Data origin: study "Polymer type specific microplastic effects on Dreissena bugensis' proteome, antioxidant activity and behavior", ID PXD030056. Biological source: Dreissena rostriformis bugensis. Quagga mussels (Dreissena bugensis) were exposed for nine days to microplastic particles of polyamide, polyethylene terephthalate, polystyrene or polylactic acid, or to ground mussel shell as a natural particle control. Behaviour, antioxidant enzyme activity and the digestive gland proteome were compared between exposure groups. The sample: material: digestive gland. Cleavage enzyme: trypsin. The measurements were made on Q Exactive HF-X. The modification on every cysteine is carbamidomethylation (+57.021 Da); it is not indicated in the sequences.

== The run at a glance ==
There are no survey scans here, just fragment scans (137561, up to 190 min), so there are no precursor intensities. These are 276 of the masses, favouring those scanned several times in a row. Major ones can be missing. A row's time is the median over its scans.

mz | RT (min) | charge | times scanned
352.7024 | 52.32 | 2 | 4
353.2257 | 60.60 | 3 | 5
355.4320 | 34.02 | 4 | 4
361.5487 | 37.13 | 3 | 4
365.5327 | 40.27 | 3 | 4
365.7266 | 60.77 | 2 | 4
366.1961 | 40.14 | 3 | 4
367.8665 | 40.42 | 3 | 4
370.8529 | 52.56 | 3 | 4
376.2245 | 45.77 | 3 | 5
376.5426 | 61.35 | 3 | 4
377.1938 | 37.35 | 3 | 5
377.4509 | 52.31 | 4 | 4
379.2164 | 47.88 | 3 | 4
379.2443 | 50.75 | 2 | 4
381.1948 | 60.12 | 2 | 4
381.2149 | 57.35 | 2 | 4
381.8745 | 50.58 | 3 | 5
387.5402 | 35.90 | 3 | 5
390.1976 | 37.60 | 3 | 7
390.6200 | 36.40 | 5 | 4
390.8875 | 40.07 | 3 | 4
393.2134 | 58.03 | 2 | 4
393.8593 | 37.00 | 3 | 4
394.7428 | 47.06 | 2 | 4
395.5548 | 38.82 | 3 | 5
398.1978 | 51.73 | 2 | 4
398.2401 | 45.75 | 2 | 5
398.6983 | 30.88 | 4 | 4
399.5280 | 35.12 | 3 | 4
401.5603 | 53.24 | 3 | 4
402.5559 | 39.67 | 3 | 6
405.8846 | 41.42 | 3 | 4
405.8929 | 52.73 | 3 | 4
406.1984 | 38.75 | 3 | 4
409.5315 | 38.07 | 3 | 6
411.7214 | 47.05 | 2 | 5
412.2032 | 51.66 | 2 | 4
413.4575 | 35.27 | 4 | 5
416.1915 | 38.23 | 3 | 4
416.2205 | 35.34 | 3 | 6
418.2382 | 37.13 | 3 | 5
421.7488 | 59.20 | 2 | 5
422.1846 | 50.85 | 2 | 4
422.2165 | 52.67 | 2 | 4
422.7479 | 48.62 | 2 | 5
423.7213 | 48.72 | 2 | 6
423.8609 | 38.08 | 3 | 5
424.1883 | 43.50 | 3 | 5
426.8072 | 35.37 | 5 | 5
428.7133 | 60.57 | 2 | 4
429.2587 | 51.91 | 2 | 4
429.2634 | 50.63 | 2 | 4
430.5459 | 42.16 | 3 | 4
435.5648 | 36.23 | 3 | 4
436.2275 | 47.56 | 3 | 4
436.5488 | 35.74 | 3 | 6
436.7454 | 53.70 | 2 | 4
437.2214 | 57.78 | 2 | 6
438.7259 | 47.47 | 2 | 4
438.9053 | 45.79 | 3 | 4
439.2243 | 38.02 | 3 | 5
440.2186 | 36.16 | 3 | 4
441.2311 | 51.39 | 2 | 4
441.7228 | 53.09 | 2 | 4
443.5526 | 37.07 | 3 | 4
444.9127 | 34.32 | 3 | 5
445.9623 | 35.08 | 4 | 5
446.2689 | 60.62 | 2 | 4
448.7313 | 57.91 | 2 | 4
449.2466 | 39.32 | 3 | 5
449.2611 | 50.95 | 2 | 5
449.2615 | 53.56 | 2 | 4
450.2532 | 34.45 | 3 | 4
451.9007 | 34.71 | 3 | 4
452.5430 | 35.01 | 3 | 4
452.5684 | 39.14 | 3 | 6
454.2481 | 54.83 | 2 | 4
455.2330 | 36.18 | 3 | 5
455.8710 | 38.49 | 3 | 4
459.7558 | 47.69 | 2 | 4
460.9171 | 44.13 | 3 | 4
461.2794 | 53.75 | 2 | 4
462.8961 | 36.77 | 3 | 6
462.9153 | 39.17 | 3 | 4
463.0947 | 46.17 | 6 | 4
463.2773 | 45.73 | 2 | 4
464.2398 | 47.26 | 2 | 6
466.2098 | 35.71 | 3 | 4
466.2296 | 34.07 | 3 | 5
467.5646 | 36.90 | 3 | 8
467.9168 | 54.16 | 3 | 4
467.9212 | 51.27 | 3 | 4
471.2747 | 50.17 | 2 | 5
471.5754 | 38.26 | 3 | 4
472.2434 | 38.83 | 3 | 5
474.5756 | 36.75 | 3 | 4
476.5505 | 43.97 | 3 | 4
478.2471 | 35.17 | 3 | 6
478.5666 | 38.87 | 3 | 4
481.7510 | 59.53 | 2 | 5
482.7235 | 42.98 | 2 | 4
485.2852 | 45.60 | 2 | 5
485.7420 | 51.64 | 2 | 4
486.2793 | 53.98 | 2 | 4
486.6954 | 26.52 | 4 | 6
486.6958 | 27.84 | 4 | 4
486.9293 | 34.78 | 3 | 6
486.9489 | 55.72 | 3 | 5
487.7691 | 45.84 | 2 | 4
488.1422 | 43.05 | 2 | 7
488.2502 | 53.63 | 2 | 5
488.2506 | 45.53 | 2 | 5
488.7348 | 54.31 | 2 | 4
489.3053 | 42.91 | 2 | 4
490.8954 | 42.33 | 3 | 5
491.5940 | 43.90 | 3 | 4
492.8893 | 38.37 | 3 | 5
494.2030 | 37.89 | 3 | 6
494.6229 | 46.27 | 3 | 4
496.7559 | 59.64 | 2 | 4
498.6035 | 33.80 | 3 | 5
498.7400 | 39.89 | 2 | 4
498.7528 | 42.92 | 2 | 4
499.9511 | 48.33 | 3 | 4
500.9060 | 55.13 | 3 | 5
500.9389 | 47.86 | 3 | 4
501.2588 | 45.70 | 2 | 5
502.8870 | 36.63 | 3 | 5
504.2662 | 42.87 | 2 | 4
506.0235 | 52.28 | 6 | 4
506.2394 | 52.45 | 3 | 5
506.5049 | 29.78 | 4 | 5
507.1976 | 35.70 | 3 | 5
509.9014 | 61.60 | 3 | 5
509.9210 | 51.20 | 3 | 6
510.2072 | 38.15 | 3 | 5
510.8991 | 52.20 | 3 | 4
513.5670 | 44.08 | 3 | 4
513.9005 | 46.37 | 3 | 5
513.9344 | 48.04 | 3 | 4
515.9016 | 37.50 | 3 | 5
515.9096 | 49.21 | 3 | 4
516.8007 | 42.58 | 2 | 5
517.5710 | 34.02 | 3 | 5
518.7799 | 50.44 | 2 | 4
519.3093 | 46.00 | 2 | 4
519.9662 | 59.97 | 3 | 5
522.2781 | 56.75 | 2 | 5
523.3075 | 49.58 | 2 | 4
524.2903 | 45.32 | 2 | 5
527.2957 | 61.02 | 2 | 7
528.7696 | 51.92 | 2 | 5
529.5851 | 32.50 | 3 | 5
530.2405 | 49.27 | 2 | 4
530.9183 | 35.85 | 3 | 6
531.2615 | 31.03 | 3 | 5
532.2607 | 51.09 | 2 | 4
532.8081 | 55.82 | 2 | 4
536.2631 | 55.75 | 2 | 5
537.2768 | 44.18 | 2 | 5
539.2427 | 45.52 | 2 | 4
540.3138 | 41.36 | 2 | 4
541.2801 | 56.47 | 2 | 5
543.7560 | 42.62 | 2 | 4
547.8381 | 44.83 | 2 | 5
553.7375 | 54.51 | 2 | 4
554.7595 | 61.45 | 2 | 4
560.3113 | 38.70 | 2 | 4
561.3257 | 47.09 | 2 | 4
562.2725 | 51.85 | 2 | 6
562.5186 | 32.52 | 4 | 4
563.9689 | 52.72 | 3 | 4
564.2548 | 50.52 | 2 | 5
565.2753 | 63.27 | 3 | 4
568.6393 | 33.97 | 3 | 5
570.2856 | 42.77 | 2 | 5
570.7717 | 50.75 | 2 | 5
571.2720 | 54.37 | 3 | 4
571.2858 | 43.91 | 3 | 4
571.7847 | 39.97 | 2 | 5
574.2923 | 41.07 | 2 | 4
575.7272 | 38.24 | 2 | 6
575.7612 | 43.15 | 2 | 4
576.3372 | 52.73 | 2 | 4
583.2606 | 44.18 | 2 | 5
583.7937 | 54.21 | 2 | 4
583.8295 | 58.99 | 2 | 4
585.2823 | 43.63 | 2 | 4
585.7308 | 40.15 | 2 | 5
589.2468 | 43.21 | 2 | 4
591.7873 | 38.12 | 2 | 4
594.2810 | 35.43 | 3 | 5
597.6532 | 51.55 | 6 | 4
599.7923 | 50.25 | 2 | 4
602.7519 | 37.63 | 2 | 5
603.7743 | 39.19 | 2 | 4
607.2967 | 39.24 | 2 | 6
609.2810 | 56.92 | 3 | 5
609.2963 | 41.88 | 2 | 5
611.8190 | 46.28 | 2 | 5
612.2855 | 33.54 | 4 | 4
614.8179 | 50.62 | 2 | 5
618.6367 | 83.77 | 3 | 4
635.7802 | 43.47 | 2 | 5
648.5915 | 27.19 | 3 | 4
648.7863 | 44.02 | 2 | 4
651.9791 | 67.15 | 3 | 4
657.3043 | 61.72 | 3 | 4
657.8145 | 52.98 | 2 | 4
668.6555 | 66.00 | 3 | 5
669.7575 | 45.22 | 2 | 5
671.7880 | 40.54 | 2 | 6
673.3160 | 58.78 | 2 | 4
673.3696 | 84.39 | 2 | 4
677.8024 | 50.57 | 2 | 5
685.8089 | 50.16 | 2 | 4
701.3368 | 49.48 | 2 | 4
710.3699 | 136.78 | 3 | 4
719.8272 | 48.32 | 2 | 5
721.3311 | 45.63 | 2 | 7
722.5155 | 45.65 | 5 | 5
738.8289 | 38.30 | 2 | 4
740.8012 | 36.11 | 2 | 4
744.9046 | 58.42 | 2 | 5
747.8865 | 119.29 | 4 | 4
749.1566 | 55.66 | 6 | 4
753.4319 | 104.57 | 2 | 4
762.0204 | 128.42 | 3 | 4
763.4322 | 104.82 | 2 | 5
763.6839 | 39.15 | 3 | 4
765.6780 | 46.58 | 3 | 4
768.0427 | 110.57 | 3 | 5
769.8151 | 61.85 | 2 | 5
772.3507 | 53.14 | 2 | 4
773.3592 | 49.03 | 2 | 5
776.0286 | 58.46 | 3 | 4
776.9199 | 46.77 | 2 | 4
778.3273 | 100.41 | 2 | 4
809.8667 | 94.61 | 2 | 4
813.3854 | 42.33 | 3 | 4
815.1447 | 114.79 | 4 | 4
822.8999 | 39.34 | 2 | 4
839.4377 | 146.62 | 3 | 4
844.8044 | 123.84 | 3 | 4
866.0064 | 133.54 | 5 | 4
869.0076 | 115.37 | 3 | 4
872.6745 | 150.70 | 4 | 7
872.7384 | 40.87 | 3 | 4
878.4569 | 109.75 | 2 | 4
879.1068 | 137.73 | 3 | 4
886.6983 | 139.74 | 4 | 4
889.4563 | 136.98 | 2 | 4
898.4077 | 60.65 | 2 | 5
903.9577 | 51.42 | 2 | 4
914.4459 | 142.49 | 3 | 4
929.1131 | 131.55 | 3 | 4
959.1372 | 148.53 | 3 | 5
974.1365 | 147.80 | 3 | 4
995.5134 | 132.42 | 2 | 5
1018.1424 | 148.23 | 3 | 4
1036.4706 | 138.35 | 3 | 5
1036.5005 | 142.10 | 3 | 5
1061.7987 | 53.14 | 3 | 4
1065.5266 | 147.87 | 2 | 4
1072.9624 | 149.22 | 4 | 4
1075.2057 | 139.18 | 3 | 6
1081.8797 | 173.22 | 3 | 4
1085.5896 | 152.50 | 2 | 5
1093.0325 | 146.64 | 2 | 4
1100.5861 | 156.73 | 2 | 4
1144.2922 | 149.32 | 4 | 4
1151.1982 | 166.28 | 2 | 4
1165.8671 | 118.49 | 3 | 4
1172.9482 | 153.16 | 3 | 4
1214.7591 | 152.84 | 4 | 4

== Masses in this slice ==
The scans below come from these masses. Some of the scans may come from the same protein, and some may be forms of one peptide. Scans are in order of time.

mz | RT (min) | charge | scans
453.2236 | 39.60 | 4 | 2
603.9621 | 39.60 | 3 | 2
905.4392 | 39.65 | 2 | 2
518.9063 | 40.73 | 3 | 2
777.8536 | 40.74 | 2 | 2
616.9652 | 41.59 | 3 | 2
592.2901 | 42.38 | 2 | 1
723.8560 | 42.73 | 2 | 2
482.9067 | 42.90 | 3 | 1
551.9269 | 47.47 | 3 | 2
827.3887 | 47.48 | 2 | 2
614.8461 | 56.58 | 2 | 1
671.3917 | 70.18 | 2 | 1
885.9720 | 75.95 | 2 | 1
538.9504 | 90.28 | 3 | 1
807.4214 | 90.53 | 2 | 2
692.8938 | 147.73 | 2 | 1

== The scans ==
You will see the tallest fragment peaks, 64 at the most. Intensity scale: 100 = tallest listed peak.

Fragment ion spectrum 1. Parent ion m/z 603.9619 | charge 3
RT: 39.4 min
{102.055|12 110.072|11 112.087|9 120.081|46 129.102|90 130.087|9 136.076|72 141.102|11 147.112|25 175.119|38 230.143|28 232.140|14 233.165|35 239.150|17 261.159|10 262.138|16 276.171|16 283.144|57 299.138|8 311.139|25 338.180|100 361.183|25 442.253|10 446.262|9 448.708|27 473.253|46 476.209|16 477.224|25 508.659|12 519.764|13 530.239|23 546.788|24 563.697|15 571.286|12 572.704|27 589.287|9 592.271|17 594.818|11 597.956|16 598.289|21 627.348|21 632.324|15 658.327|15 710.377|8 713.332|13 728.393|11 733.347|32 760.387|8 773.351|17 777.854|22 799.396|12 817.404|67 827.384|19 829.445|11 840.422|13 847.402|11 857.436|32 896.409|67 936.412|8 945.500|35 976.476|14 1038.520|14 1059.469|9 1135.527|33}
Assigned peaks: 175.119 -> y1 +R | 230.143 -> y3++ +QR | 338.180 -> y5++ +SE | 477.224 -> y7++ +YD | 592.271 -> y9++ +TE | 713.332 -> y11++ +LE | 777.854 -> y12++ +E | 627.348 -> b5 | 728.393 -> b6 +T | 857.436 -> b7 +E | 1135.527 -> b9 +YD | 442.253 -> y3-NH3 | 658.327 -> y5-NH3 | 773.351 -> y6-NH3 | 936.412 -> y7-NH3 | 239.150 -> b2-NH3 | 120.081 -> b2-NH3++ | 710.377 -> b6-H2O | 829.445 -> a7 | 597.956 -> parent-H2O+++ | 598.289 -> parent-NH3+++ | 102.055 -> imm. E | 112.087 -> imm. R-NH3 | 136.076 -> imm. Y
Candidates, best first:
* VRELETEYDSEQRR [very high, 99%]
Likely also present: IFKGQGEALDK [z=2] - 147.112 -> y1 | 261.159 -> b2 | 262.138 -> y2 | 446.262 -> y4 | 632.324 -> y6 | 760.387 -> y7 | 817.404 -> y8 | 945.500 -> y9

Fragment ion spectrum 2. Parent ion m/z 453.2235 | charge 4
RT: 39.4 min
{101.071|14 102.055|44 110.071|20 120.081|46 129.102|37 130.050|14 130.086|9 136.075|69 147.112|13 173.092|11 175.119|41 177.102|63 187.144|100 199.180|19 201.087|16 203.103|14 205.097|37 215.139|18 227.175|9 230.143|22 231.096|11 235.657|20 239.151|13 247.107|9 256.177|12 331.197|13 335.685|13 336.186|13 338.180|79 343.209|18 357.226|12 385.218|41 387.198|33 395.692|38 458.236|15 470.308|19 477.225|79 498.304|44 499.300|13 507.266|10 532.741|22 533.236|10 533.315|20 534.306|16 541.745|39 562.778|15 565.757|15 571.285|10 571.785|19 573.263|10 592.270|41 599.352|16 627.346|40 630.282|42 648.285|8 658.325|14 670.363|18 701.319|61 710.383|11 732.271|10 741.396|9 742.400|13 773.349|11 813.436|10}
The same neutral mass as scan 1, in a different charge state and at about the same time. Recurring here: that scan's b5, y1, y3++, y5++, y7++ and y9++.
Assigned peaks: 175.119 -> y1 +R | 230.143 -> y3++ +QR | 338.180 -> y5++ +SE | 395.692 -> y6++ +D | 477.225 -> y7++ +Y | 541.745 -> y8++ +E | 592.270 -> y9++ +T | 256.177 -> b2 +VR | 385.218 -> b3 +E | 498.304 -> b4 +L | 627.346 -> b5 +E | 658.325 -> y5-NH3 | 773.349 -> y6-NH3 | 532.741 -> y8-H2O++ | 533.236 -> y8-NH3++ | 648.285 -> y10-NH3++ | 239.151 -> b2-NH3 | 120.081 -> b2-NH3++ | 710.383 -> b6-H2O | 357.226 -> a3 | 470.308 -> a4 | 599.352 -> a5 | 203.103 -> int ET-CO | 231.096 -> int ET | 101.071 -> imm. Q | 102.055 -> imm. E | 136.075 -> imm. Y
Candidates, best first:
* VRELETEYDSEQRR [very high, 99%]

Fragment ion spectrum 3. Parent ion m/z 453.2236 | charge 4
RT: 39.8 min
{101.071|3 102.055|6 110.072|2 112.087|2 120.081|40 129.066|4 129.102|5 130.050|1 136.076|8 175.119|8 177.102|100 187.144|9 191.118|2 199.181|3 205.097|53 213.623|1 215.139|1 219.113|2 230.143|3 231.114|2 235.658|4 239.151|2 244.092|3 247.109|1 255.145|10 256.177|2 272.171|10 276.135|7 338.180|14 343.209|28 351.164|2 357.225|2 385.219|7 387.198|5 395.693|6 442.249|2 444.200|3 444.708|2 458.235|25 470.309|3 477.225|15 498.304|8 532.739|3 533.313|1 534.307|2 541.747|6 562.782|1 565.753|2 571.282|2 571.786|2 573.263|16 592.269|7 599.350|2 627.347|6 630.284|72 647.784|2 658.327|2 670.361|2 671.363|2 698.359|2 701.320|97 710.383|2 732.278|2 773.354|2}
The same precursor as scan 2 and at about the same time. Shared peaks include scan 2's b5, y1, y3++, y5++, y6++, y7++, y8++ and y9++.
Assigned peaks: 175.119 -> y1 +R | 230.143 -> y3++ +QR | 338.180 -> y5++ +SE | 395.693 -> y6++ +D | 477.225 -> y7++ +Y | 541.747 -> y8++ +E | 592.269 -> y9++ +T | 256.177 -> b2 +VR | 385.219 -> b3 +E | 498.304 -> b4 +L | 627.347 -> b5 +E | 442.249 -> y3-NH3 | 658.327 -> y5-NH3 | 773.354 -> y6-NH3 | 532.739 -> y8-H2O++ | 647.784 -> y10-H2O++ | 239.151 -> b2-NH3 | 120.081 -> b2-NH3++ | 710.383 -> b6-H2O | 357.225 -> a3 | 470.309 -> a4 | 599.350 -> a5 | 101.071 -> imm. Q | 102.055 -> imm. E | 112.087 -> imm. R-NH3 | 136.076 -> imm. Y
Candidates, best first:
* VRELETEYDSEQRR [very high, 99%]

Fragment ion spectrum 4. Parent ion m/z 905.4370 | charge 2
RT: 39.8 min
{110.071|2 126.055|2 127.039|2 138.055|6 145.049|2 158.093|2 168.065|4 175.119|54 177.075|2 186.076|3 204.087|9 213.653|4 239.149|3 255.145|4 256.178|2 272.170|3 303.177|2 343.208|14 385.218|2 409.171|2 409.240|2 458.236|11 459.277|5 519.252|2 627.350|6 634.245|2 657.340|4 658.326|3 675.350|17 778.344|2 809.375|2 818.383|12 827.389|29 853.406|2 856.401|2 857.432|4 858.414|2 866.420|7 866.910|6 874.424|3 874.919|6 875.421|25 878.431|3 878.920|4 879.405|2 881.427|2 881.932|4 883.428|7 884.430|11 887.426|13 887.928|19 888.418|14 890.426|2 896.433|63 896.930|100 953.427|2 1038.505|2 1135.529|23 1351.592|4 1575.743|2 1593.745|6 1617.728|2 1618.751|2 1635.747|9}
The same neutral mass as scan 1, at another charge and at about the same time. Shared peaks include that scan's b5, b7, b9 and y1.
Assigned peaks: 175.119 -> y1 +R | 459.277 -> y3 +QR | 675.350 -> y5 +SE | 953.427 -> y7 +YD | 256.178 -> b2 +VR | 385.218 -> b3 +E | 627.350 -> b5 +LE | 857.432 -> b7 +TE | 1135.529 -> b9 +YD | 1351.592 -> b11 +SE | 1635.747 -> b13 +QR | 818.383 -> b13++ | 158.093 -> y1-NH3 | 657.340 -> y5-H2O | 658.326 -> y5-NH3 | 239.149 -> b2-NH3 | 1617.728 -> b13-H2O | 1618.751 -> b13-NH3 | 809.375 -> b13-H2O++ | 896.433 -> parent-H2O++ | 896.930 -> parent-NH3++
Candidates, best first:
* VRELETEYDSEQRR [very high, 99%]

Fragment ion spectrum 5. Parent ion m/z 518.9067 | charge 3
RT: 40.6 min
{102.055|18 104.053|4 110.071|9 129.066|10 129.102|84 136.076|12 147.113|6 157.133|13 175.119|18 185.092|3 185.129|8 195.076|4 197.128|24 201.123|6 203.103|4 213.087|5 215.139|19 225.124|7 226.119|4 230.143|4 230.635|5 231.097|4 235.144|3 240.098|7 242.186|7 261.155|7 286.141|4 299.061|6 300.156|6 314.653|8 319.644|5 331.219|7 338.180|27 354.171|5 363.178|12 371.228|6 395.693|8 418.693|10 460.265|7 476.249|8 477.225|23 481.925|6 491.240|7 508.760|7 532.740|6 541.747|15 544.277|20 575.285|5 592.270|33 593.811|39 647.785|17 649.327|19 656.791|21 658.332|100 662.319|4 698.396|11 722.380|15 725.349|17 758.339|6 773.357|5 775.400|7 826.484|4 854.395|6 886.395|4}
Relative to scan 1, the neutral mass is about 255.17 Da lighter. Recurring here: scan 1's y1, y3++, y5++, y7++ and y9++.
Assigned peaks: 175.119 -> y1 +R | 331.219 -> y2 +R | 230.143 -> y3++ +Q | 338.180 -> y5++ +SE | 395.693 -> y6++ +D | 477.225 -> y7++ +Y | 541.747 -> y8++ +E | 592.270 -> y9++ +T | 656.791 -> y10++ +E | 658.332 -> y5-NH3 | 773.357 -> y6-NH3 | 532.740 -> y8-H2O++ | 647.785 -> y10-H2O++ | 225.124 -> b2-H2O | 102.055 -> a1 | 215.139 -> a2 | 203.103 -> int ET-CO | 213.087 -> int ET-H2O | 231.097 -> int ET | 136.076 -> imm. Y
Candidates, best first:
* ELETEYDSEQRR [very high, 99%]

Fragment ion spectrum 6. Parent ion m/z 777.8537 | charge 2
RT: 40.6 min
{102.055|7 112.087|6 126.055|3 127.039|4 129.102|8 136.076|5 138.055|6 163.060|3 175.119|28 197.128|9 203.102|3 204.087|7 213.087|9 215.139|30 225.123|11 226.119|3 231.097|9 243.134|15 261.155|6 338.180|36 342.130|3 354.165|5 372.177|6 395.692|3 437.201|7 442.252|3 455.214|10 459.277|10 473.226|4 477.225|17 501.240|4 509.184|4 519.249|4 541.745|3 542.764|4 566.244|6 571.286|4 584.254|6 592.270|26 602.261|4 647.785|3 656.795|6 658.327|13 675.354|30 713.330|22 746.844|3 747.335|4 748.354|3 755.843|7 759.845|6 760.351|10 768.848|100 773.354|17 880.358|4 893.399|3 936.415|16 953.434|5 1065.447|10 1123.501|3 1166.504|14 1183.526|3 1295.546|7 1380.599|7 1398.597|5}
The same neutral mass as scan 5, in a different charge state and at about the same time. The peaks in common include scan 5's y1, y6++, y7++, y8++, y9++ and y10++.
Assigned peaks: 175.119 -> y1 +R | 459.277 -> y3 +QR | 675.354 -> y5 +SE | 395.692 -> y6++ +D | 953.434 -> y7 +Y | 477.225 -> y7++ | 541.745 -> y8++ +E | 1183.526 -> y9 +T | 592.270 -> y9++ | 656.795 -> y10++ +E | 713.330 -> y11++ +L | 243.134 -> b2 +EL | 372.177 -> b3 +E | 473.226 -> b4 +T | 602.261 -> b5 +E | 880.358 -> b7 +YD | 1380.599 -> b11 | 442.252 -> y3-NH3 | 571.286 -> y4-NH3 | 658.327 -> y5-NH3 | 773.354 -> y6-NH3 | 936.415 -> y7-NH3 | 1065.447 -> y8-NH3 | 1166.504 -> y9-NH3 | 1295.546 -> y10-NH3 | 647.785 -> y10-H2O++ | 225.123 -> b2-H2O | 354.165 -> b3-H2O | 455.214 -> b4-H2O | 584.254 -> b5-H2O | 102.055 -> a1 | 215.139 -> a2 | 768.848 -> parent-H2O++ | 203.102 -> int ET-CO | 213.087 -> int ET-H2O | 231.097 -> int ET | 501.240 -> int SEQR | 509.184 -> int TEYD | 112.087 -> imm. R-NH3 | 136.076 -> imm. Y
Candidates, best first:
* ELETEYDSEQRR [very high, 99%]

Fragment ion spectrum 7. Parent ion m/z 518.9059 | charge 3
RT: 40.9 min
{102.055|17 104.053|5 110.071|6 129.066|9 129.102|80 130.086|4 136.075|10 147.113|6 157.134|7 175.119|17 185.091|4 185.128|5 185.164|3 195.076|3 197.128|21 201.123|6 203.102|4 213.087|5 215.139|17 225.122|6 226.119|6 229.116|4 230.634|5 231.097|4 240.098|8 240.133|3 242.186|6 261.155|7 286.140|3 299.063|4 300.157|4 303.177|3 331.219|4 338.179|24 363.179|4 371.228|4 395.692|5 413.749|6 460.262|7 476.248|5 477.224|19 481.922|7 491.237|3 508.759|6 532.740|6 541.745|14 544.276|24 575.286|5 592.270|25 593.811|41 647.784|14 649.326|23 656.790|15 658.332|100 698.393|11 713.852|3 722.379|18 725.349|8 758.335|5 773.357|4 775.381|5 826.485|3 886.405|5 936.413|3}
Same precursor as scan 5 and at about the same time. The peaks in common include that scan's y1, y2, y5++, y6++, y7++, y8++, y9++ and y10++.
Assigned peaks: 175.119 -> y1 +R | 331.219 -> y2 +R | 338.179 -> y5++ +SEQ | 395.692 -> y6++ +D | 477.224 -> y7++ +Y | 541.745 -> y8++ +E | 592.270 -> y9++ +T | 656.790 -> y10++ +E | 658.332 -> y5-NH3 | 773.357 -> y6-NH3 | 936.413 -> y7-NH3 | 532.740 -> y8-H2O++ | 647.784 -> y10-H2O++ | 225.122 -> b2-H2O | 102.055 -> a1 | 215.139 -> a2 | 203.102 -> int ET-CO | 213.087 -> int ET-H2O | 231.097 -> int ET | 136.075 -> imm. Y
Candidates, best first:
* ELETEYDSEQRR [very high, 99%]

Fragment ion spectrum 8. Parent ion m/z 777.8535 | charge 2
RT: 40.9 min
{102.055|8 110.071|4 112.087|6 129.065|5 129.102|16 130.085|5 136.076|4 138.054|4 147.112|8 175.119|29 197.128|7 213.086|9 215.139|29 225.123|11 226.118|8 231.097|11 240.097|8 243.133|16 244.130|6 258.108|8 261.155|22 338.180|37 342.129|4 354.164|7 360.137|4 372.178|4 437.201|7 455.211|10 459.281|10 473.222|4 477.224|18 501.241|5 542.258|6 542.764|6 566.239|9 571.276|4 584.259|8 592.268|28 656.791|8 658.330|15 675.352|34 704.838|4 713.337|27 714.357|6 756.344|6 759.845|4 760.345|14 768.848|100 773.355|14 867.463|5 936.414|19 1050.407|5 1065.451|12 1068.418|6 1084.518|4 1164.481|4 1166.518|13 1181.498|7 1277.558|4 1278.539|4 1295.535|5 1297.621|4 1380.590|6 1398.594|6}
The same precursor as scan 6 and at about the same time. The peaks in common include that scan's b11, y1, y3, y5, y7++, y9++, y10++ and y11++.
Assigned peaks: 175.119 -> y1 +R | 459.281 -> y3 +QR | 675.352 -> y5 +SE | 477.224 -> y7++ +YD | 592.268 -> y9++ +TE | 656.791 -> y10++ +E | 713.337 -> y11++ +L | 243.133 -> b2 +EL | 372.178 -> b3 +E | 473.222 -> b4 +T | 1380.590 -> b11 | 658.330 -> y5-NH3 | 773.355 -> y6-NH3 | 936.414 -> y7-NH3 | 1065.451 -> y8-NH3 | 1166.518 -> y9-NH3 | 1295.535 -> y10-NH3 | 225.123 -> b2-H2O | 354.164 -> b3-H2O | 455.211 -> b4-H2O | 584.259 -> b5-H2O | 102.055 -> a1 | 215.139 -> a2 | 768.848 -> parent-H2O++ | 213.086 -> int ET-H2O | 231.097 -> int ET | 240.097 -> int EQ-H2O | 258.108 -> int EQ | 342.129 -> int ETE-H2O | 360.137 -> int ETE | 501.241 -> int SEQR | 112.087 -> imm. R-NH3 | 136.076 -> imm. Y
Candidates, best first:
* ELETEYDSEQRR [very high, 99%]

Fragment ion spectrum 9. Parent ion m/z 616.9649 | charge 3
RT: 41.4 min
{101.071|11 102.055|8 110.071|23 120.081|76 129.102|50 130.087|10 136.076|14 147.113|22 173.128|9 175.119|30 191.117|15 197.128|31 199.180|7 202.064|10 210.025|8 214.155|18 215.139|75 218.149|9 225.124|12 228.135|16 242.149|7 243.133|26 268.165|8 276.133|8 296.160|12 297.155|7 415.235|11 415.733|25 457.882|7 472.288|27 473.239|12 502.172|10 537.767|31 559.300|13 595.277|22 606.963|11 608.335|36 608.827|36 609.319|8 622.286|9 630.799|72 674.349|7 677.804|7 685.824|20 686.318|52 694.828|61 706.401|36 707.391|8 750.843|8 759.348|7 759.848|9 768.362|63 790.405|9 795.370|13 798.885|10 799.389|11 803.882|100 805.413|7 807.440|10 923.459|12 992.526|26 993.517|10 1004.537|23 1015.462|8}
Assigned peaks: 175.119 -> y1 +R | 674.349 -> y5 | 415.733 -> y6++ +K(fo) | 473.239 -> y7++ +D | 537.767 -> y8++ +E | 595.277 -> y9++ +D | 630.799 -> y10++ +A | 694.828 -> y11++ +Q | 768.362 -> y12++ +F | 803.882 -> y13++ +A | 243.133 -> b2 +EL | 622.286 -> y10-NH3++ | 685.824 -> y11-H2O++ | 686.318 -> y11-NH3++ | 759.348 -> y12-H2O++ | 759.848 -> y12-NH3++ | 795.370 -> y13-NH3++ | 225.124 -> b2-H2O | 296.160 -> b3-H2O | 102.055 -> a1 | 215.139 -> a2 | 276.133 -> int FQ | 101.071 -> imm. Q | 120.081 -> imm. F
Candidates, best first:
* ELAFQADEDK(fo)KNQER [moderate, 75%]
* ELAFQADEDKK(fo)NQER [very low, 15%]
Localization is not certain.

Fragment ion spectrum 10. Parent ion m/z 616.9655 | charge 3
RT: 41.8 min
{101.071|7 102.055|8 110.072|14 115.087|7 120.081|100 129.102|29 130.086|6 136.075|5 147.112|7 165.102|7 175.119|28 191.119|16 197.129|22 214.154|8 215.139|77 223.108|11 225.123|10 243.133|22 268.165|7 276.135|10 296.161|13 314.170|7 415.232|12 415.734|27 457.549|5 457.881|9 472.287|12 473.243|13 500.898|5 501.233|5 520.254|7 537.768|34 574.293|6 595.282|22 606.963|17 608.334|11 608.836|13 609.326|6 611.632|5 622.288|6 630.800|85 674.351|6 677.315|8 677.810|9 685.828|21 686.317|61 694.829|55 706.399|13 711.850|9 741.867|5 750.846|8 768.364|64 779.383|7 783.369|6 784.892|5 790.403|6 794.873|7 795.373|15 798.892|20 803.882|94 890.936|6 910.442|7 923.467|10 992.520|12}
Assigned peaks: 175.119 -> y1 +R | 674.351 -> y5 | 415.734 -> y6++ +K(fo) | 473.243 -> y7++ +D | 537.768 -> y8++ +E | 595.282 -> y9++ +D | 630.800 -> y10++ +A | 694.829 -> y11++ +Q | 768.364 -> y12++ +F | 803.882 -> y13++ +A | 243.133 -> b2 +EL | 314.170 -> b3 +A | 622.288 -> y10-NH3++ | 685.828 -> y11-H2O++ | 686.317 -> y11-NH3++ | 794.873 -> y13-H2O++ | 795.373 -> y13-NH3++ | 225.123 -> b2-H2O | 296.161 -> b3-H2O | 102.055 -> a1 | 215.139 -> a2 | 276.135 -> int FQ | 101.071 -> imm. Q | 120.081 -> imm. F
Candidates, best first:
* ELAFQADEDK(fo)KNQER [moderate, 75%]
* ELAFQADEDKK(fo)NQER [very low, 10%]
* other [very low, 15%]
Localization is not certain.

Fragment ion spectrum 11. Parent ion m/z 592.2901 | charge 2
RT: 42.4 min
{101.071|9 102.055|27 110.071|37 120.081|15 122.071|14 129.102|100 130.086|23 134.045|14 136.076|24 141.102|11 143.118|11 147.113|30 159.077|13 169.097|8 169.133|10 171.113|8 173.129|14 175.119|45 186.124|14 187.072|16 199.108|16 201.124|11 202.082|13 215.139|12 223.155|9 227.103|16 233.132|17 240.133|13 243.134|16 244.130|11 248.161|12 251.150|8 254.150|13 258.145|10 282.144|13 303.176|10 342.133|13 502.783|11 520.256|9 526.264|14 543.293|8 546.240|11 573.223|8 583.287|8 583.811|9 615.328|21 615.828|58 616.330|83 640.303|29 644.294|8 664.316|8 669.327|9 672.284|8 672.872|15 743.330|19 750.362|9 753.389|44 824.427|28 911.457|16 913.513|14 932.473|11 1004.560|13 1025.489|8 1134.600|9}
Assigned peaks: 175.119 -> y1 +R | 526.264 -> y4 +TSY | 640.303 -> y5 +N | 753.389 -> y6 +L | 824.427 -> y7 +A | 911.457 -> y8 +S | 1025.489 -> y9 +N | 159.077 -> b2 +AS | 583.287 -> parent-H2O++ | 136.076 -> imm. Y
Candidates, best first:
* ASNSALNTSYR [very high, 98%]

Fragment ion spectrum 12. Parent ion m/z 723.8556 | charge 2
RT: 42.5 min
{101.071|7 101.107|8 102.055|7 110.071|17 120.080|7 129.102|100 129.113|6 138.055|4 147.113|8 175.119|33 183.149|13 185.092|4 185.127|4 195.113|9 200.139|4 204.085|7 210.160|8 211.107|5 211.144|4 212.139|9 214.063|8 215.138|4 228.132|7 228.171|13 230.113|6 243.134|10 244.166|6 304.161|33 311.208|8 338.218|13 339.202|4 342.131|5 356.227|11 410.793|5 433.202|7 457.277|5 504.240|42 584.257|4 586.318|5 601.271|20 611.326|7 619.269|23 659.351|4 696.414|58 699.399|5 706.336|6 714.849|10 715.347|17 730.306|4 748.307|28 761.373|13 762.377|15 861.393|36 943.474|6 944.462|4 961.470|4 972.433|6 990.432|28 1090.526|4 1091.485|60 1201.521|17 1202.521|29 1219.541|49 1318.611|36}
Assigned peaks: 175.119 -> y1 +R | 304.161 -> y2 +E | 433.202 -> y3 +E | 504.240 -> y4 +A | 619.269 -> y5 +D | 748.307 -> y6 +E | 861.393 -> y7 +L | 990.432 -> y8 +E | 1091.485 -> y9 +T | 1219.541 -> y10 +Q | 1318.611 -> y11 +V | 228.171 -> b2 +KV | 356.227 -> b3 +Q | 457.277 -> b4 +T | 586.318 -> b5 +E | 699.399 -> b6 +L | 943.474 -> b8 +ED | 730.306 -> y6-H2O | 972.433 -> y8-H2O | 1201.521 -> y10-H2O | 1202.521 -> y10-NH3 | 601.271 -> y10-H2O++ | 210.160 -> b2-H2O | 211.144 -> b2-NH3 | 338.218 -> b3-H2O | 339.202 -> b3-NH3 | 101.107 -> a1 | 714.849 -> parent-H2O++ | 715.347 -> parent-NH3++ | 200.139 -> int VQ-CO | 215.138 -> int EL-CO | 228.132 -> int VQ | 230.113 -> int QT | 243.134 -> int EL | 101.071 -> imm. Q | 102.055 -> imm. E | 129.113 -> imm. R
Candidates, best first:
* KVQTELEDAEER [very high, 99%]

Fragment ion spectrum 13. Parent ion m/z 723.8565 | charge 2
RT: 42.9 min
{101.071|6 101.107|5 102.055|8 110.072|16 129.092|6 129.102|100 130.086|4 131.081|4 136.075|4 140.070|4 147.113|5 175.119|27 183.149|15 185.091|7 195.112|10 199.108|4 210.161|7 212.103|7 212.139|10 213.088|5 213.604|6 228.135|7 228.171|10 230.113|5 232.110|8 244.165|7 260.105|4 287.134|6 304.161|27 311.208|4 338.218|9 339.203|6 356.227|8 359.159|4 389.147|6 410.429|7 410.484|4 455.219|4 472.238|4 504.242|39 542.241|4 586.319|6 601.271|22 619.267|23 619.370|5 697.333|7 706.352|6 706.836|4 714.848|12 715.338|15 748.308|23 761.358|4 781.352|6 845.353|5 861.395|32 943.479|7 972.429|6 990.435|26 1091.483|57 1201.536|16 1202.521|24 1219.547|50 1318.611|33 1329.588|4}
Same precursor as scan 12 and at about the same time. Shared peaks include scan 12's y4, y5, y6, y7, y8, y9, y10 and y11.
Assigned peaks: 175.119 -> y1 +R | 304.161 -> y2 +E | 504.242 -> y4 +AE | 619.267 -> y5 +D | 748.308 -> y6 +E | 861.395 -> y7 +L | 990.435 -> y8 +E | 1091.483 -> y9 +T | 1219.547 -> y10 +Q | 1318.611 -> y11 +V | 228.171 -> b2 +KV | 356.227 -> b3 +Q | 586.319 -> b5 +TE | 943.479 -> b8 +LED | 472.238 -> b8++ | 287.134 -> y2-NH3 | 972.429 -> y8-H2O | 1201.536 -> y10-H2O | 1202.521 -> y10-NH3 | 601.271 -> y10-H2O++ | 210.161 -> b2-H2O | 338.218 -> b3-H2O | 339.203 -> b3-NH3 | 101.107 -> a1 | 714.848 -> parent-H2O++ | 715.338 -> parent-NH3++ | 212.103 -> int QT-H2O | 228.135 -> int VQ | 230.113 -> int QT | 359.159 -> int QTE | 101.071 -> imm. Q | 102.055 -> imm. E
Candidates, best first:
* KVQTELEDAEER [very high, 99%]

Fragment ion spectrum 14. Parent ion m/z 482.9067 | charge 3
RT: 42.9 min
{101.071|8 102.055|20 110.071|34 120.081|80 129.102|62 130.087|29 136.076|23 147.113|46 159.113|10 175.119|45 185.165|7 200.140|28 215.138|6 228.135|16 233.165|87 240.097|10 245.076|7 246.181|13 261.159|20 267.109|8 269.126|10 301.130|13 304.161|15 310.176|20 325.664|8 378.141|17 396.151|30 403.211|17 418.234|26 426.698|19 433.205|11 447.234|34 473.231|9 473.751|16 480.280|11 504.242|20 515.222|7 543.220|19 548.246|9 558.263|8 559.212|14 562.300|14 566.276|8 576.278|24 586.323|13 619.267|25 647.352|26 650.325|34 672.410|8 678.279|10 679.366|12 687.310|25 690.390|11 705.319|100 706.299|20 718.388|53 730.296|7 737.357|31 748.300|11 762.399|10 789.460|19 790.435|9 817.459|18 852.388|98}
Same neutral mass as scan 13, at another charge and at about the same time. The peaks in common include that scan's b5, y1, y2, y4 and y5.
Assigned peaks: 175.119 -> y1 +R | 304.161 -> y2 +E | 433.205 -> y3 +E | 504.242 -> y4 +A | 619.267 -> y5 +D | 586.323 -> b5 | 301.130 -> y5-H2O++ | 730.296 -> y6-H2O | 101.071 -> imm. Q | 102.055 -> imm. E
Candidates, best first:
* KVQTELEDAEER [high, 90%]

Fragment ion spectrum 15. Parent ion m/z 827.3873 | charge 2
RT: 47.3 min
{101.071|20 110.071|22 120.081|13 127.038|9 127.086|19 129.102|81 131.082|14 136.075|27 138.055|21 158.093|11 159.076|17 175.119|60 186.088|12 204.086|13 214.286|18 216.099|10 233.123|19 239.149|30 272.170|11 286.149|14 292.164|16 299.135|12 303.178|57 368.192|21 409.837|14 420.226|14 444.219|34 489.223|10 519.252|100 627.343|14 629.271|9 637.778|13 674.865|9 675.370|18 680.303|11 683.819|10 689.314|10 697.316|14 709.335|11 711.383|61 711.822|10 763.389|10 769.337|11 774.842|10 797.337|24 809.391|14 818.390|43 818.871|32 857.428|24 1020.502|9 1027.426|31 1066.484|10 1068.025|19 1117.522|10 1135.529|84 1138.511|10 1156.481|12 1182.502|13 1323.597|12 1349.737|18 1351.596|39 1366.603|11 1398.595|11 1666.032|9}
Compared with scan 4, the neutral mass is about 156.10 Da lighter. The peaks in common include scan 4's b5, b7, b9, b11 and y1. Moved by the same mass: that scan's y3 to 303.178 (y2 here), y5 to 519.252 (y4 here), y7 to 797.337 (y6 here).
Assigned peaks: 175.119 -> y1 +R | 303.178 -> y2 +Q | 519.252 -> y4 +SE | 797.337 -> y6 +YD | 1027.426 -> y8 +TE | 1156.481 -> y9 +E | 1398.595 -> y11 +EL | 627.343 -> b5 | 857.428 -> b7 +TE | 1020.502 -> b8 +Y | 1135.529 -> b9 +D | 1351.596 -> b11 +SE | 158.093 -> y1-NH3 | 286.149 -> y2-NH3 | 769.337 -> y12-NH3++ | 239.149 -> b2-NH3 | 368.192 -> b3-NH3 | 1117.522 -> b9-H2O | 1323.597 -> a11 | 818.390 -> parent-H2O++ | 818.871 -> parent-NH3++ | 101.071 -> imm. Q | 136.075 -> imm. Y
Candidates, best first:
* VRELETEYDSEQR [very high, 99%]

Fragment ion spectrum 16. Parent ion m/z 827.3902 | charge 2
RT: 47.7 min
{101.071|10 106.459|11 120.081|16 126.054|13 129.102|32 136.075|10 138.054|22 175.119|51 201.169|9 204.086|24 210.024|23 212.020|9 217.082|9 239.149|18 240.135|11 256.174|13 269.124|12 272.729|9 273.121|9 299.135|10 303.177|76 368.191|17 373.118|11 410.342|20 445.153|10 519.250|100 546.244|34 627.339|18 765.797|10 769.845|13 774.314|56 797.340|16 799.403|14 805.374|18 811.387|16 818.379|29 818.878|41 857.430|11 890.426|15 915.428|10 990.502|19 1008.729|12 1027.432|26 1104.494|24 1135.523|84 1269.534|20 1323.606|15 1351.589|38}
Same precursor as scan 15 and at about the same time. The peaks in common include that scan's b7, b9, b11, y1, y2, y4, y6 and y8.
Assigned peaks: 175.119 -> y1 +R | 303.177 -> y2 +Q | 519.250 -> y4 +SE | 797.340 -> y6 +YD | 1027.432 -> y8 +TE | 1269.534 -> y10 +LE | 256.174 -> b2 +VR | 627.339 -> b5 +ELE | 857.430 -> b7 +TE | 1135.523 -> b9 +YD | 1351.589 -> b11 +SE | 239.149 -> b2-NH3 | 368.191 -> b3-NH3 | 1323.606 -> a11 | 818.379 -> parent-H2O++ | 818.878 -> parent-NH3++ | 217.082 -> int SE | 101.071 -> imm. Q | 136.075 -> imm. Y
Candidates, best first:
* VRELETEYDSEQR [very high, 99%]

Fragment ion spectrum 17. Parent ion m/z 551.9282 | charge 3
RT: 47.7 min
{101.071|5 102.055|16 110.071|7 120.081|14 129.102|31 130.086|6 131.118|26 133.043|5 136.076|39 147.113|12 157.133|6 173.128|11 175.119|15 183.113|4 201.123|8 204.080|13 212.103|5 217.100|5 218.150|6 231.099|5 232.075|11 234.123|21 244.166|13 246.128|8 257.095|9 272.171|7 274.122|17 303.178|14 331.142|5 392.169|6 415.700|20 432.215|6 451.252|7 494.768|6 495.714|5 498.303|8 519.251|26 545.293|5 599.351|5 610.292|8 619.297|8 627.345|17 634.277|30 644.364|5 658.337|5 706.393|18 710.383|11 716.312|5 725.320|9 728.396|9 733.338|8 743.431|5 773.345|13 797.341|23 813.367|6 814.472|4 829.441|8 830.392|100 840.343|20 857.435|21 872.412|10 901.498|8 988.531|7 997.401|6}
Same neutral mass as scan 15, at another charge and at about the same time. The peaks in common include scan 15's b5, b7, y1, y2, y4 and y6.
Assigned peaks: 175.119 -> y1 +R | 303.178 -> y2 +Q | 432.215 -> y3 +E | 519.251 -> y4 +S | 634.277 -> y5 +D | 797.341 -> y6 +Y | 498.303 -> b4 | 627.345 -> b5 +E | 728.396 -> b6 +T | 857.435 -> b7 +E | 120.081 -> b2-NH3++ | 710.383 -> b6-H2O | 599.351 -> a5 | 829.441 -> a7 | 101.071 -> imm. Q | 102.055 -> imm. E | 136.076 -> imm. Y
Candidates, best first:
* VRELETEYDSEQR [very high, 99%]

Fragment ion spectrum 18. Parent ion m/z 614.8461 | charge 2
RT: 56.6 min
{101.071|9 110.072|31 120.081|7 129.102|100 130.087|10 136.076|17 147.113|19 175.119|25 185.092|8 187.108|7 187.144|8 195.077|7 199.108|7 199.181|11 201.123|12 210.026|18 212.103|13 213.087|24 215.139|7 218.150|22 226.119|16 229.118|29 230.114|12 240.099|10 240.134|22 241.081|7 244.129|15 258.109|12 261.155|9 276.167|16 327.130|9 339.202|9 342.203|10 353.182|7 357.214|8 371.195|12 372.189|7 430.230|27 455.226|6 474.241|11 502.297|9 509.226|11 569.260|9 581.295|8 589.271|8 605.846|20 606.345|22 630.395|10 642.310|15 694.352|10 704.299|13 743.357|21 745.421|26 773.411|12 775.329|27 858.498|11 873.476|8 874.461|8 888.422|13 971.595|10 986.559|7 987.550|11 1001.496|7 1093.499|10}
Assigned peaks: 147.113 -> y1 +K | 261.155 -> y2 +N | 502.297 -> y4 +LQ | 630.395 -> y5 +K | 745.421 -> y6 +D | 858.498 -> y7 +I | 971.595 -> y8 +L | 258.109 -> b2 +QE | 371.195 -> b3 +L | 129.102 -> y1-H2O | 130.087 -> y1-NH3 | 244.129 -> y2-NH3 | 372.189 -> y3-NH3 | 240.099 -> b2-H2O | 241.081 -> b2-NH3 | 353.182 -> b3-H2O | 581.295 -> b5-H2O | 101.071 -> a1 | 230.114 -> a2 | 605.846 -> parent-H2O++ | 606.345 -> parent-NH3++ | 342.203 -> int LID | 357.214 -> int IDK
Candidates, best first:
* QELIDKLQNK [very high, 99%]

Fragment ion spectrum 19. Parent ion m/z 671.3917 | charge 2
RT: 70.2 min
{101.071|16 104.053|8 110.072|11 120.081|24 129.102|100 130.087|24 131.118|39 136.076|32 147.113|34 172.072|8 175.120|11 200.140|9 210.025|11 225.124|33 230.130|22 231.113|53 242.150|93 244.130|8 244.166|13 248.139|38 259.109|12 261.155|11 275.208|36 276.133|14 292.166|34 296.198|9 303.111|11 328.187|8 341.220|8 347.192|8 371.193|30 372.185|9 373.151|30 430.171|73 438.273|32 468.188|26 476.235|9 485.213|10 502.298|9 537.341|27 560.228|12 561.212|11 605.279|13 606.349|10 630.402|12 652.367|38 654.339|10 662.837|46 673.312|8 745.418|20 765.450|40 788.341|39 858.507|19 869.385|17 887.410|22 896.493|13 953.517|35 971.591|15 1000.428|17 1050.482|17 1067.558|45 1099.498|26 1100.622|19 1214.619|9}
Compared with scan 18, the neutral mass is about 113.09 Da heavier. The peaks in common include that scan's y1, y2, y4, y6, y7 and y8. Moved by the same mass: that scan's b2 to 371.193 (b3 here).
Assigned peaks: 147.113 -> y1 +K | 261.155 -> y2 +N | 502.298 -> y4 +LQ | 745.418 -> y6 +DK | 858.507 -> y7 +I | 971.591 -> y8 +L | 242.150 -> b2 +LQ | 371.193 -> b3 +E | 129.102 -> y1-H2O | 130.087 -> y1-NH3 | 244.130 -> y2-NH3 | 372.185 -> y3-NH3 | 225.124 -> b2-NH3 | 101.071 -> imm. Q
Candidates, best first:
* LQELIDKLQNK [very high, 99%]

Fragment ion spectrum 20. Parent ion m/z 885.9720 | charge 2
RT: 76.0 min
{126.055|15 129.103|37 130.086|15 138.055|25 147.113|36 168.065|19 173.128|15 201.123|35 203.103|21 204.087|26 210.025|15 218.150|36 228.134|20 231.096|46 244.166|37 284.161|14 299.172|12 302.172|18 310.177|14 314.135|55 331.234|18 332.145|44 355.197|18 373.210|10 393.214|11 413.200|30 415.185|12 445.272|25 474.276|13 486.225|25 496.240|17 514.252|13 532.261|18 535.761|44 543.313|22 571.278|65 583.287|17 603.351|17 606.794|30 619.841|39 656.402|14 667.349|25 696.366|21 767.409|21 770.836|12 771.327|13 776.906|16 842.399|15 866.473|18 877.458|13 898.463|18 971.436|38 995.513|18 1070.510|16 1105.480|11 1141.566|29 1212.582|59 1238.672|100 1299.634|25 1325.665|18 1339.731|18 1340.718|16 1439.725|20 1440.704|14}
Assigned peaks: 147.113 -> y1 +K | 218.150 -> y2 +A | 331.234 -> y3 +L | 445.272 -> y4 +N | 842.399 -> b7 | 971.436 -> b8 +E | 486.225 -> b8++ | 1070.510 -> b9 +V | 535.761 -> b9++ | 1141.566 -> b10 +A | 571.278 -> b10++ | 1212.582 -> b11 +A | 606.794 -> b11++ | 1325.665 -> b12 +I | 1439.725 -> b13 +N | 776.906 -> b14++ +L | 129.103 -> y1-H2O | 130.086 -> y1-NH3 | 201.123 -> y2-NH3 | 299.172 -> int AIN
Candidates, best first:
* RQVEEAEEVAAINLAK at M+1 [very high, 99%]

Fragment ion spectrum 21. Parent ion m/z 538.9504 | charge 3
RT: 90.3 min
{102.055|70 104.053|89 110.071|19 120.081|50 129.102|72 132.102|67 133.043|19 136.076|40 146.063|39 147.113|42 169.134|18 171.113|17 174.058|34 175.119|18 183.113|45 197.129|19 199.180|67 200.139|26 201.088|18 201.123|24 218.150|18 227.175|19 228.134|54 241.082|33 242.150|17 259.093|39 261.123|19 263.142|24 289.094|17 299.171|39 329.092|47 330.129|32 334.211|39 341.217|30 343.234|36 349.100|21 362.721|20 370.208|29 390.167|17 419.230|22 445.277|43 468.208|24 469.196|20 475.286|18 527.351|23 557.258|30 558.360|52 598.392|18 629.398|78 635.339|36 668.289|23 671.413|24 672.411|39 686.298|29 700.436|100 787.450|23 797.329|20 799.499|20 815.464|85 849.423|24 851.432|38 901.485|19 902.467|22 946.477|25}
Assigned peaks: 147.113 -> y1 +K | 218.150 -> y2 +A | 445.277 -> y4 +NL | 558.360 -> y5 +I | 629.398 -> y6 +A | 700.436 -> y7 +A | 799.499 -> y8 +V | 228.134 -> b2 +QV | 557.258 -> b5 +EEA | 686.298 -> b6 +E | 129.102 -> y1-H2O | 201.123 -> y2-NH3 | 468.208 -> b4-H2O | 469.196 -> b4-NH3 | 668.289 -> b6-H2O | 797.329 -> b7-H2O | 200.139 -> a2 | 242.150 -> int VAA | 299.171 -> int AIN | 330.129 -> int EEA | 341.217 -> int INL | 370.208 -> int AAIN | 102.055 -> imm. E
Candidates, best first:
* QVEEAEEVAAINLAK at M+1 [very high, 99%]

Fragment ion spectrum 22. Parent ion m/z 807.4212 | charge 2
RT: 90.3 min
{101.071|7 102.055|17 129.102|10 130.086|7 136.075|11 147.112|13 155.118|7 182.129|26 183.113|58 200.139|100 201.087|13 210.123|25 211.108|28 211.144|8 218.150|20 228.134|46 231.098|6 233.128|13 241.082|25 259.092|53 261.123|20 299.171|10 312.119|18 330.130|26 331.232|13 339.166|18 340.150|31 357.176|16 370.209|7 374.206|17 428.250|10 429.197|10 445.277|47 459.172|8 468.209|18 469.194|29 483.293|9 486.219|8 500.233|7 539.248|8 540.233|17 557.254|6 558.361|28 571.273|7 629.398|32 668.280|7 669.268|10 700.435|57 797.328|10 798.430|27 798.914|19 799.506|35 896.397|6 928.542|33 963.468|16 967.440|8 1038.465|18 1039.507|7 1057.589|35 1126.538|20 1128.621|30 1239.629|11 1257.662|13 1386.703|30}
Assigned peaks: 147.112 -> y1 +K | 218.150 -> y2 +A | 331.232 -> y3 +L | 445.277 -> y4 +N | 558.361 -> y5 +I | 629.398 -> y6 +A | 700.435 -> y7 +A | 799.506 -> y8 +V | 928.542 -> y9 +E | 1057.589 -> y10 +E | 1128.621 -> y11 +A | 1257.662 -> y12 +E | 1386.703 -> y13 +E | 228.134 -> b2 +QV | 357.176 -> b3 +E | 486.219 -> b4 +E | 557.254 -> b5 +A | 129.102 -> y1-H2O | 130.086 -> y1-NH3 | 428.250 -> y4-NH3 | 210.123 -> b2-H2O | 211.108 -> b2-NH3 | 339.166 -> b3-H2O | 340.150 -> b3-NH3 | 468.209 -> b4-H2O | 469.194 -> b4-NH3 | 539.248 -> b5-H2O | 540.233 -> b5-NH3 | 669.268 -> b6-NH3 | 797.328 -> b7-H2O | 896.397 -> b8-H2O | 967.440 -> b9-H2O | 1038.465 -> b10-H2O | 101.071 -> a1 | 200.139 -> a2 | 798.914 -> parent-NH3++ | 201.087 -> int EA | 231.098 -> int EE-CO | 241.082 -> int EE-H2O | 259.092 -> int EE | 299.171 -> int AIN | 312.119 -> int EEA-H2O | 330.130 -> int EEA | 370.209 -> int AAIN | 429.197 -> int VEEA | 459.172 -> int EEAE | 102.055 -> imm. E
Candidates, best first:
* QVEEAEEVAAINLAK [very high, 99%]

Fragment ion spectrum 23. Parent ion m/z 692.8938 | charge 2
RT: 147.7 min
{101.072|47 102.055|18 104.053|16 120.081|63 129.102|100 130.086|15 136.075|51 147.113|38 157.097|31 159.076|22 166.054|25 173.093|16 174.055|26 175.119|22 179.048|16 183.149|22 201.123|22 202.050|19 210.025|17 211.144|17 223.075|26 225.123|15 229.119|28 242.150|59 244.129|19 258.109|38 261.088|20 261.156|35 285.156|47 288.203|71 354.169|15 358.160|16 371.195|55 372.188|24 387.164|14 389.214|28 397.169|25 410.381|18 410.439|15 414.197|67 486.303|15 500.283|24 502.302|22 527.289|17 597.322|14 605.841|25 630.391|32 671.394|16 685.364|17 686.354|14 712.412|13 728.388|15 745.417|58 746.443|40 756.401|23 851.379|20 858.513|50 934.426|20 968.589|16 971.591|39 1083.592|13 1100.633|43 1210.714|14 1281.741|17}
Relative to scan 19, the neutral mass is about 43.00 Da heavier. Recurring here: that scan's y1, y2, y4, y6, y7 and y8. Moved by the same mass: that scan's b2 to 285.156, b3 to 414.197.
Assigned peaks: 147.113 -> y1 +K | 261.156 -> y2 +N | 389.214 -> y3 +Q | 502.302 -> y4 +L | 630.391 -> y5 +K | 745.417 -> y6 +D | 858.513 -> y7 +I | 971.591 -> y8 +L | 486.303 -> y8++ | 1100.633 -> y9 +E | 157.097 -> b1 +(carb)-L | 285.156 -> b2 +Q | 414.197 -> b3 +E | 527.289 -> b4 +L | 130.086 -> y1-NH3 | 244.129 -> y2-NH3 | 372.188 -> y3-NH3 | 728.388 -> y6-NH3 | 1083.592 -> y9-NH3 | 605.841 -> y10-H2O++ | 397.169 -> b3-NH3 | 129.102 -> a1 | 201.123 -> int ID-CO | 229.119 -> int ID | 242.150 -> int LQ | 258.109 -> int QE | 371.195 -> int QEL | 101.072 -> imm. Q | 102.055 -> imm. E
Candidates, best first:
* (carb)-LQELIDKLQNK [high, 90%]

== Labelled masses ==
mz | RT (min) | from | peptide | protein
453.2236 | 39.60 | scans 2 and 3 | VRELETEYDSEQRR | Myosin tail domain-containing protein (A0A9D4MAI0)
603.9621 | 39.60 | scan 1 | VRELETEYDSEQRR | Myosin tail domain-containing protein (A0A9D4MAI0)
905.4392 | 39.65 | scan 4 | VRELETEYDSEQRR | Myosin tail domain-containing protein (A0A9D4MAI0)
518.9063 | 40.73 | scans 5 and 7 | ELETEYDSEQRR | Myosin tail domain-containing protein (A0A9D4MAI0)
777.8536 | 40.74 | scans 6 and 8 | ELETEYDSEQRR | Myosin tail domain-containing protein (A0A9D4MAI0)
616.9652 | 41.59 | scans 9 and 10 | ELAFQADEDK(fo)KNQER (site uncertain) | Myosin tail domain-containing protein (A0A9D4MAI0)
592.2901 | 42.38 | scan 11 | ASNSALNTSYR | Myosin tail domain-containing protein (A0A9D4MAI0)
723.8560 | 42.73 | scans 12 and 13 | KVQTELEDAEER | Myosin tail domain-containing protein (A0A9D4MAI0)
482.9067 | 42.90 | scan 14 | KVQTELEDAEER | Myosin tail domain-containing protein (A0A9D4MAI0)
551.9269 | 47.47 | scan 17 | VRELETEYDSEQR | Myosin tail domain-containing protein (A0A9D4MAI0)
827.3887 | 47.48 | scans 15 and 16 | VRELETEYDSEQR | Myosin tail domain-containing protein (A0A9D4MAI0)
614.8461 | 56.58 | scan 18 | QELIDKLQNK | Myosin tail domain-containing protein (A0A9D4MAI0)
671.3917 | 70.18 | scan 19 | LQELIDKLQNK | Myosin tail domain-containing protein (A0A9D4MAI0)
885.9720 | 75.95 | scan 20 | RQVEEAEEVAAINLAK at M+1 | Myosin tail domain-containing protein (A0A9D4MAI0)
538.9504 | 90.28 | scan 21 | QVEEAEEVAAINLAK at M+1 | Myosin tail domain-containing protein (A0A9D4MAI0)
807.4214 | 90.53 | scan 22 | QVEEAEEVAAINLAK | Myosin tail domain-containing protein (A0A9D4MAI0)
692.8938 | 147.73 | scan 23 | (carb)-LQELIDKLQNK | Myosin tail domain-containing protein (A0A9D4MAI0)

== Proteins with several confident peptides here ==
- Scans 1, 2, 3, 4, 5, 6, 7, 8, 9, 10, 11, 12, 13, 14, 15, 16, 17, 18, 19, 20, 21, 22 and 23: 10 peptides of Myosin tail domain-containing protein (DPMN_036197, A0A9D4MAI0, Dreissena polymorpha). These scans cover residues 1023-1036, 1053-1078, 1084-1099, 1102-1113 and 1160-1170 of its 1180 residues.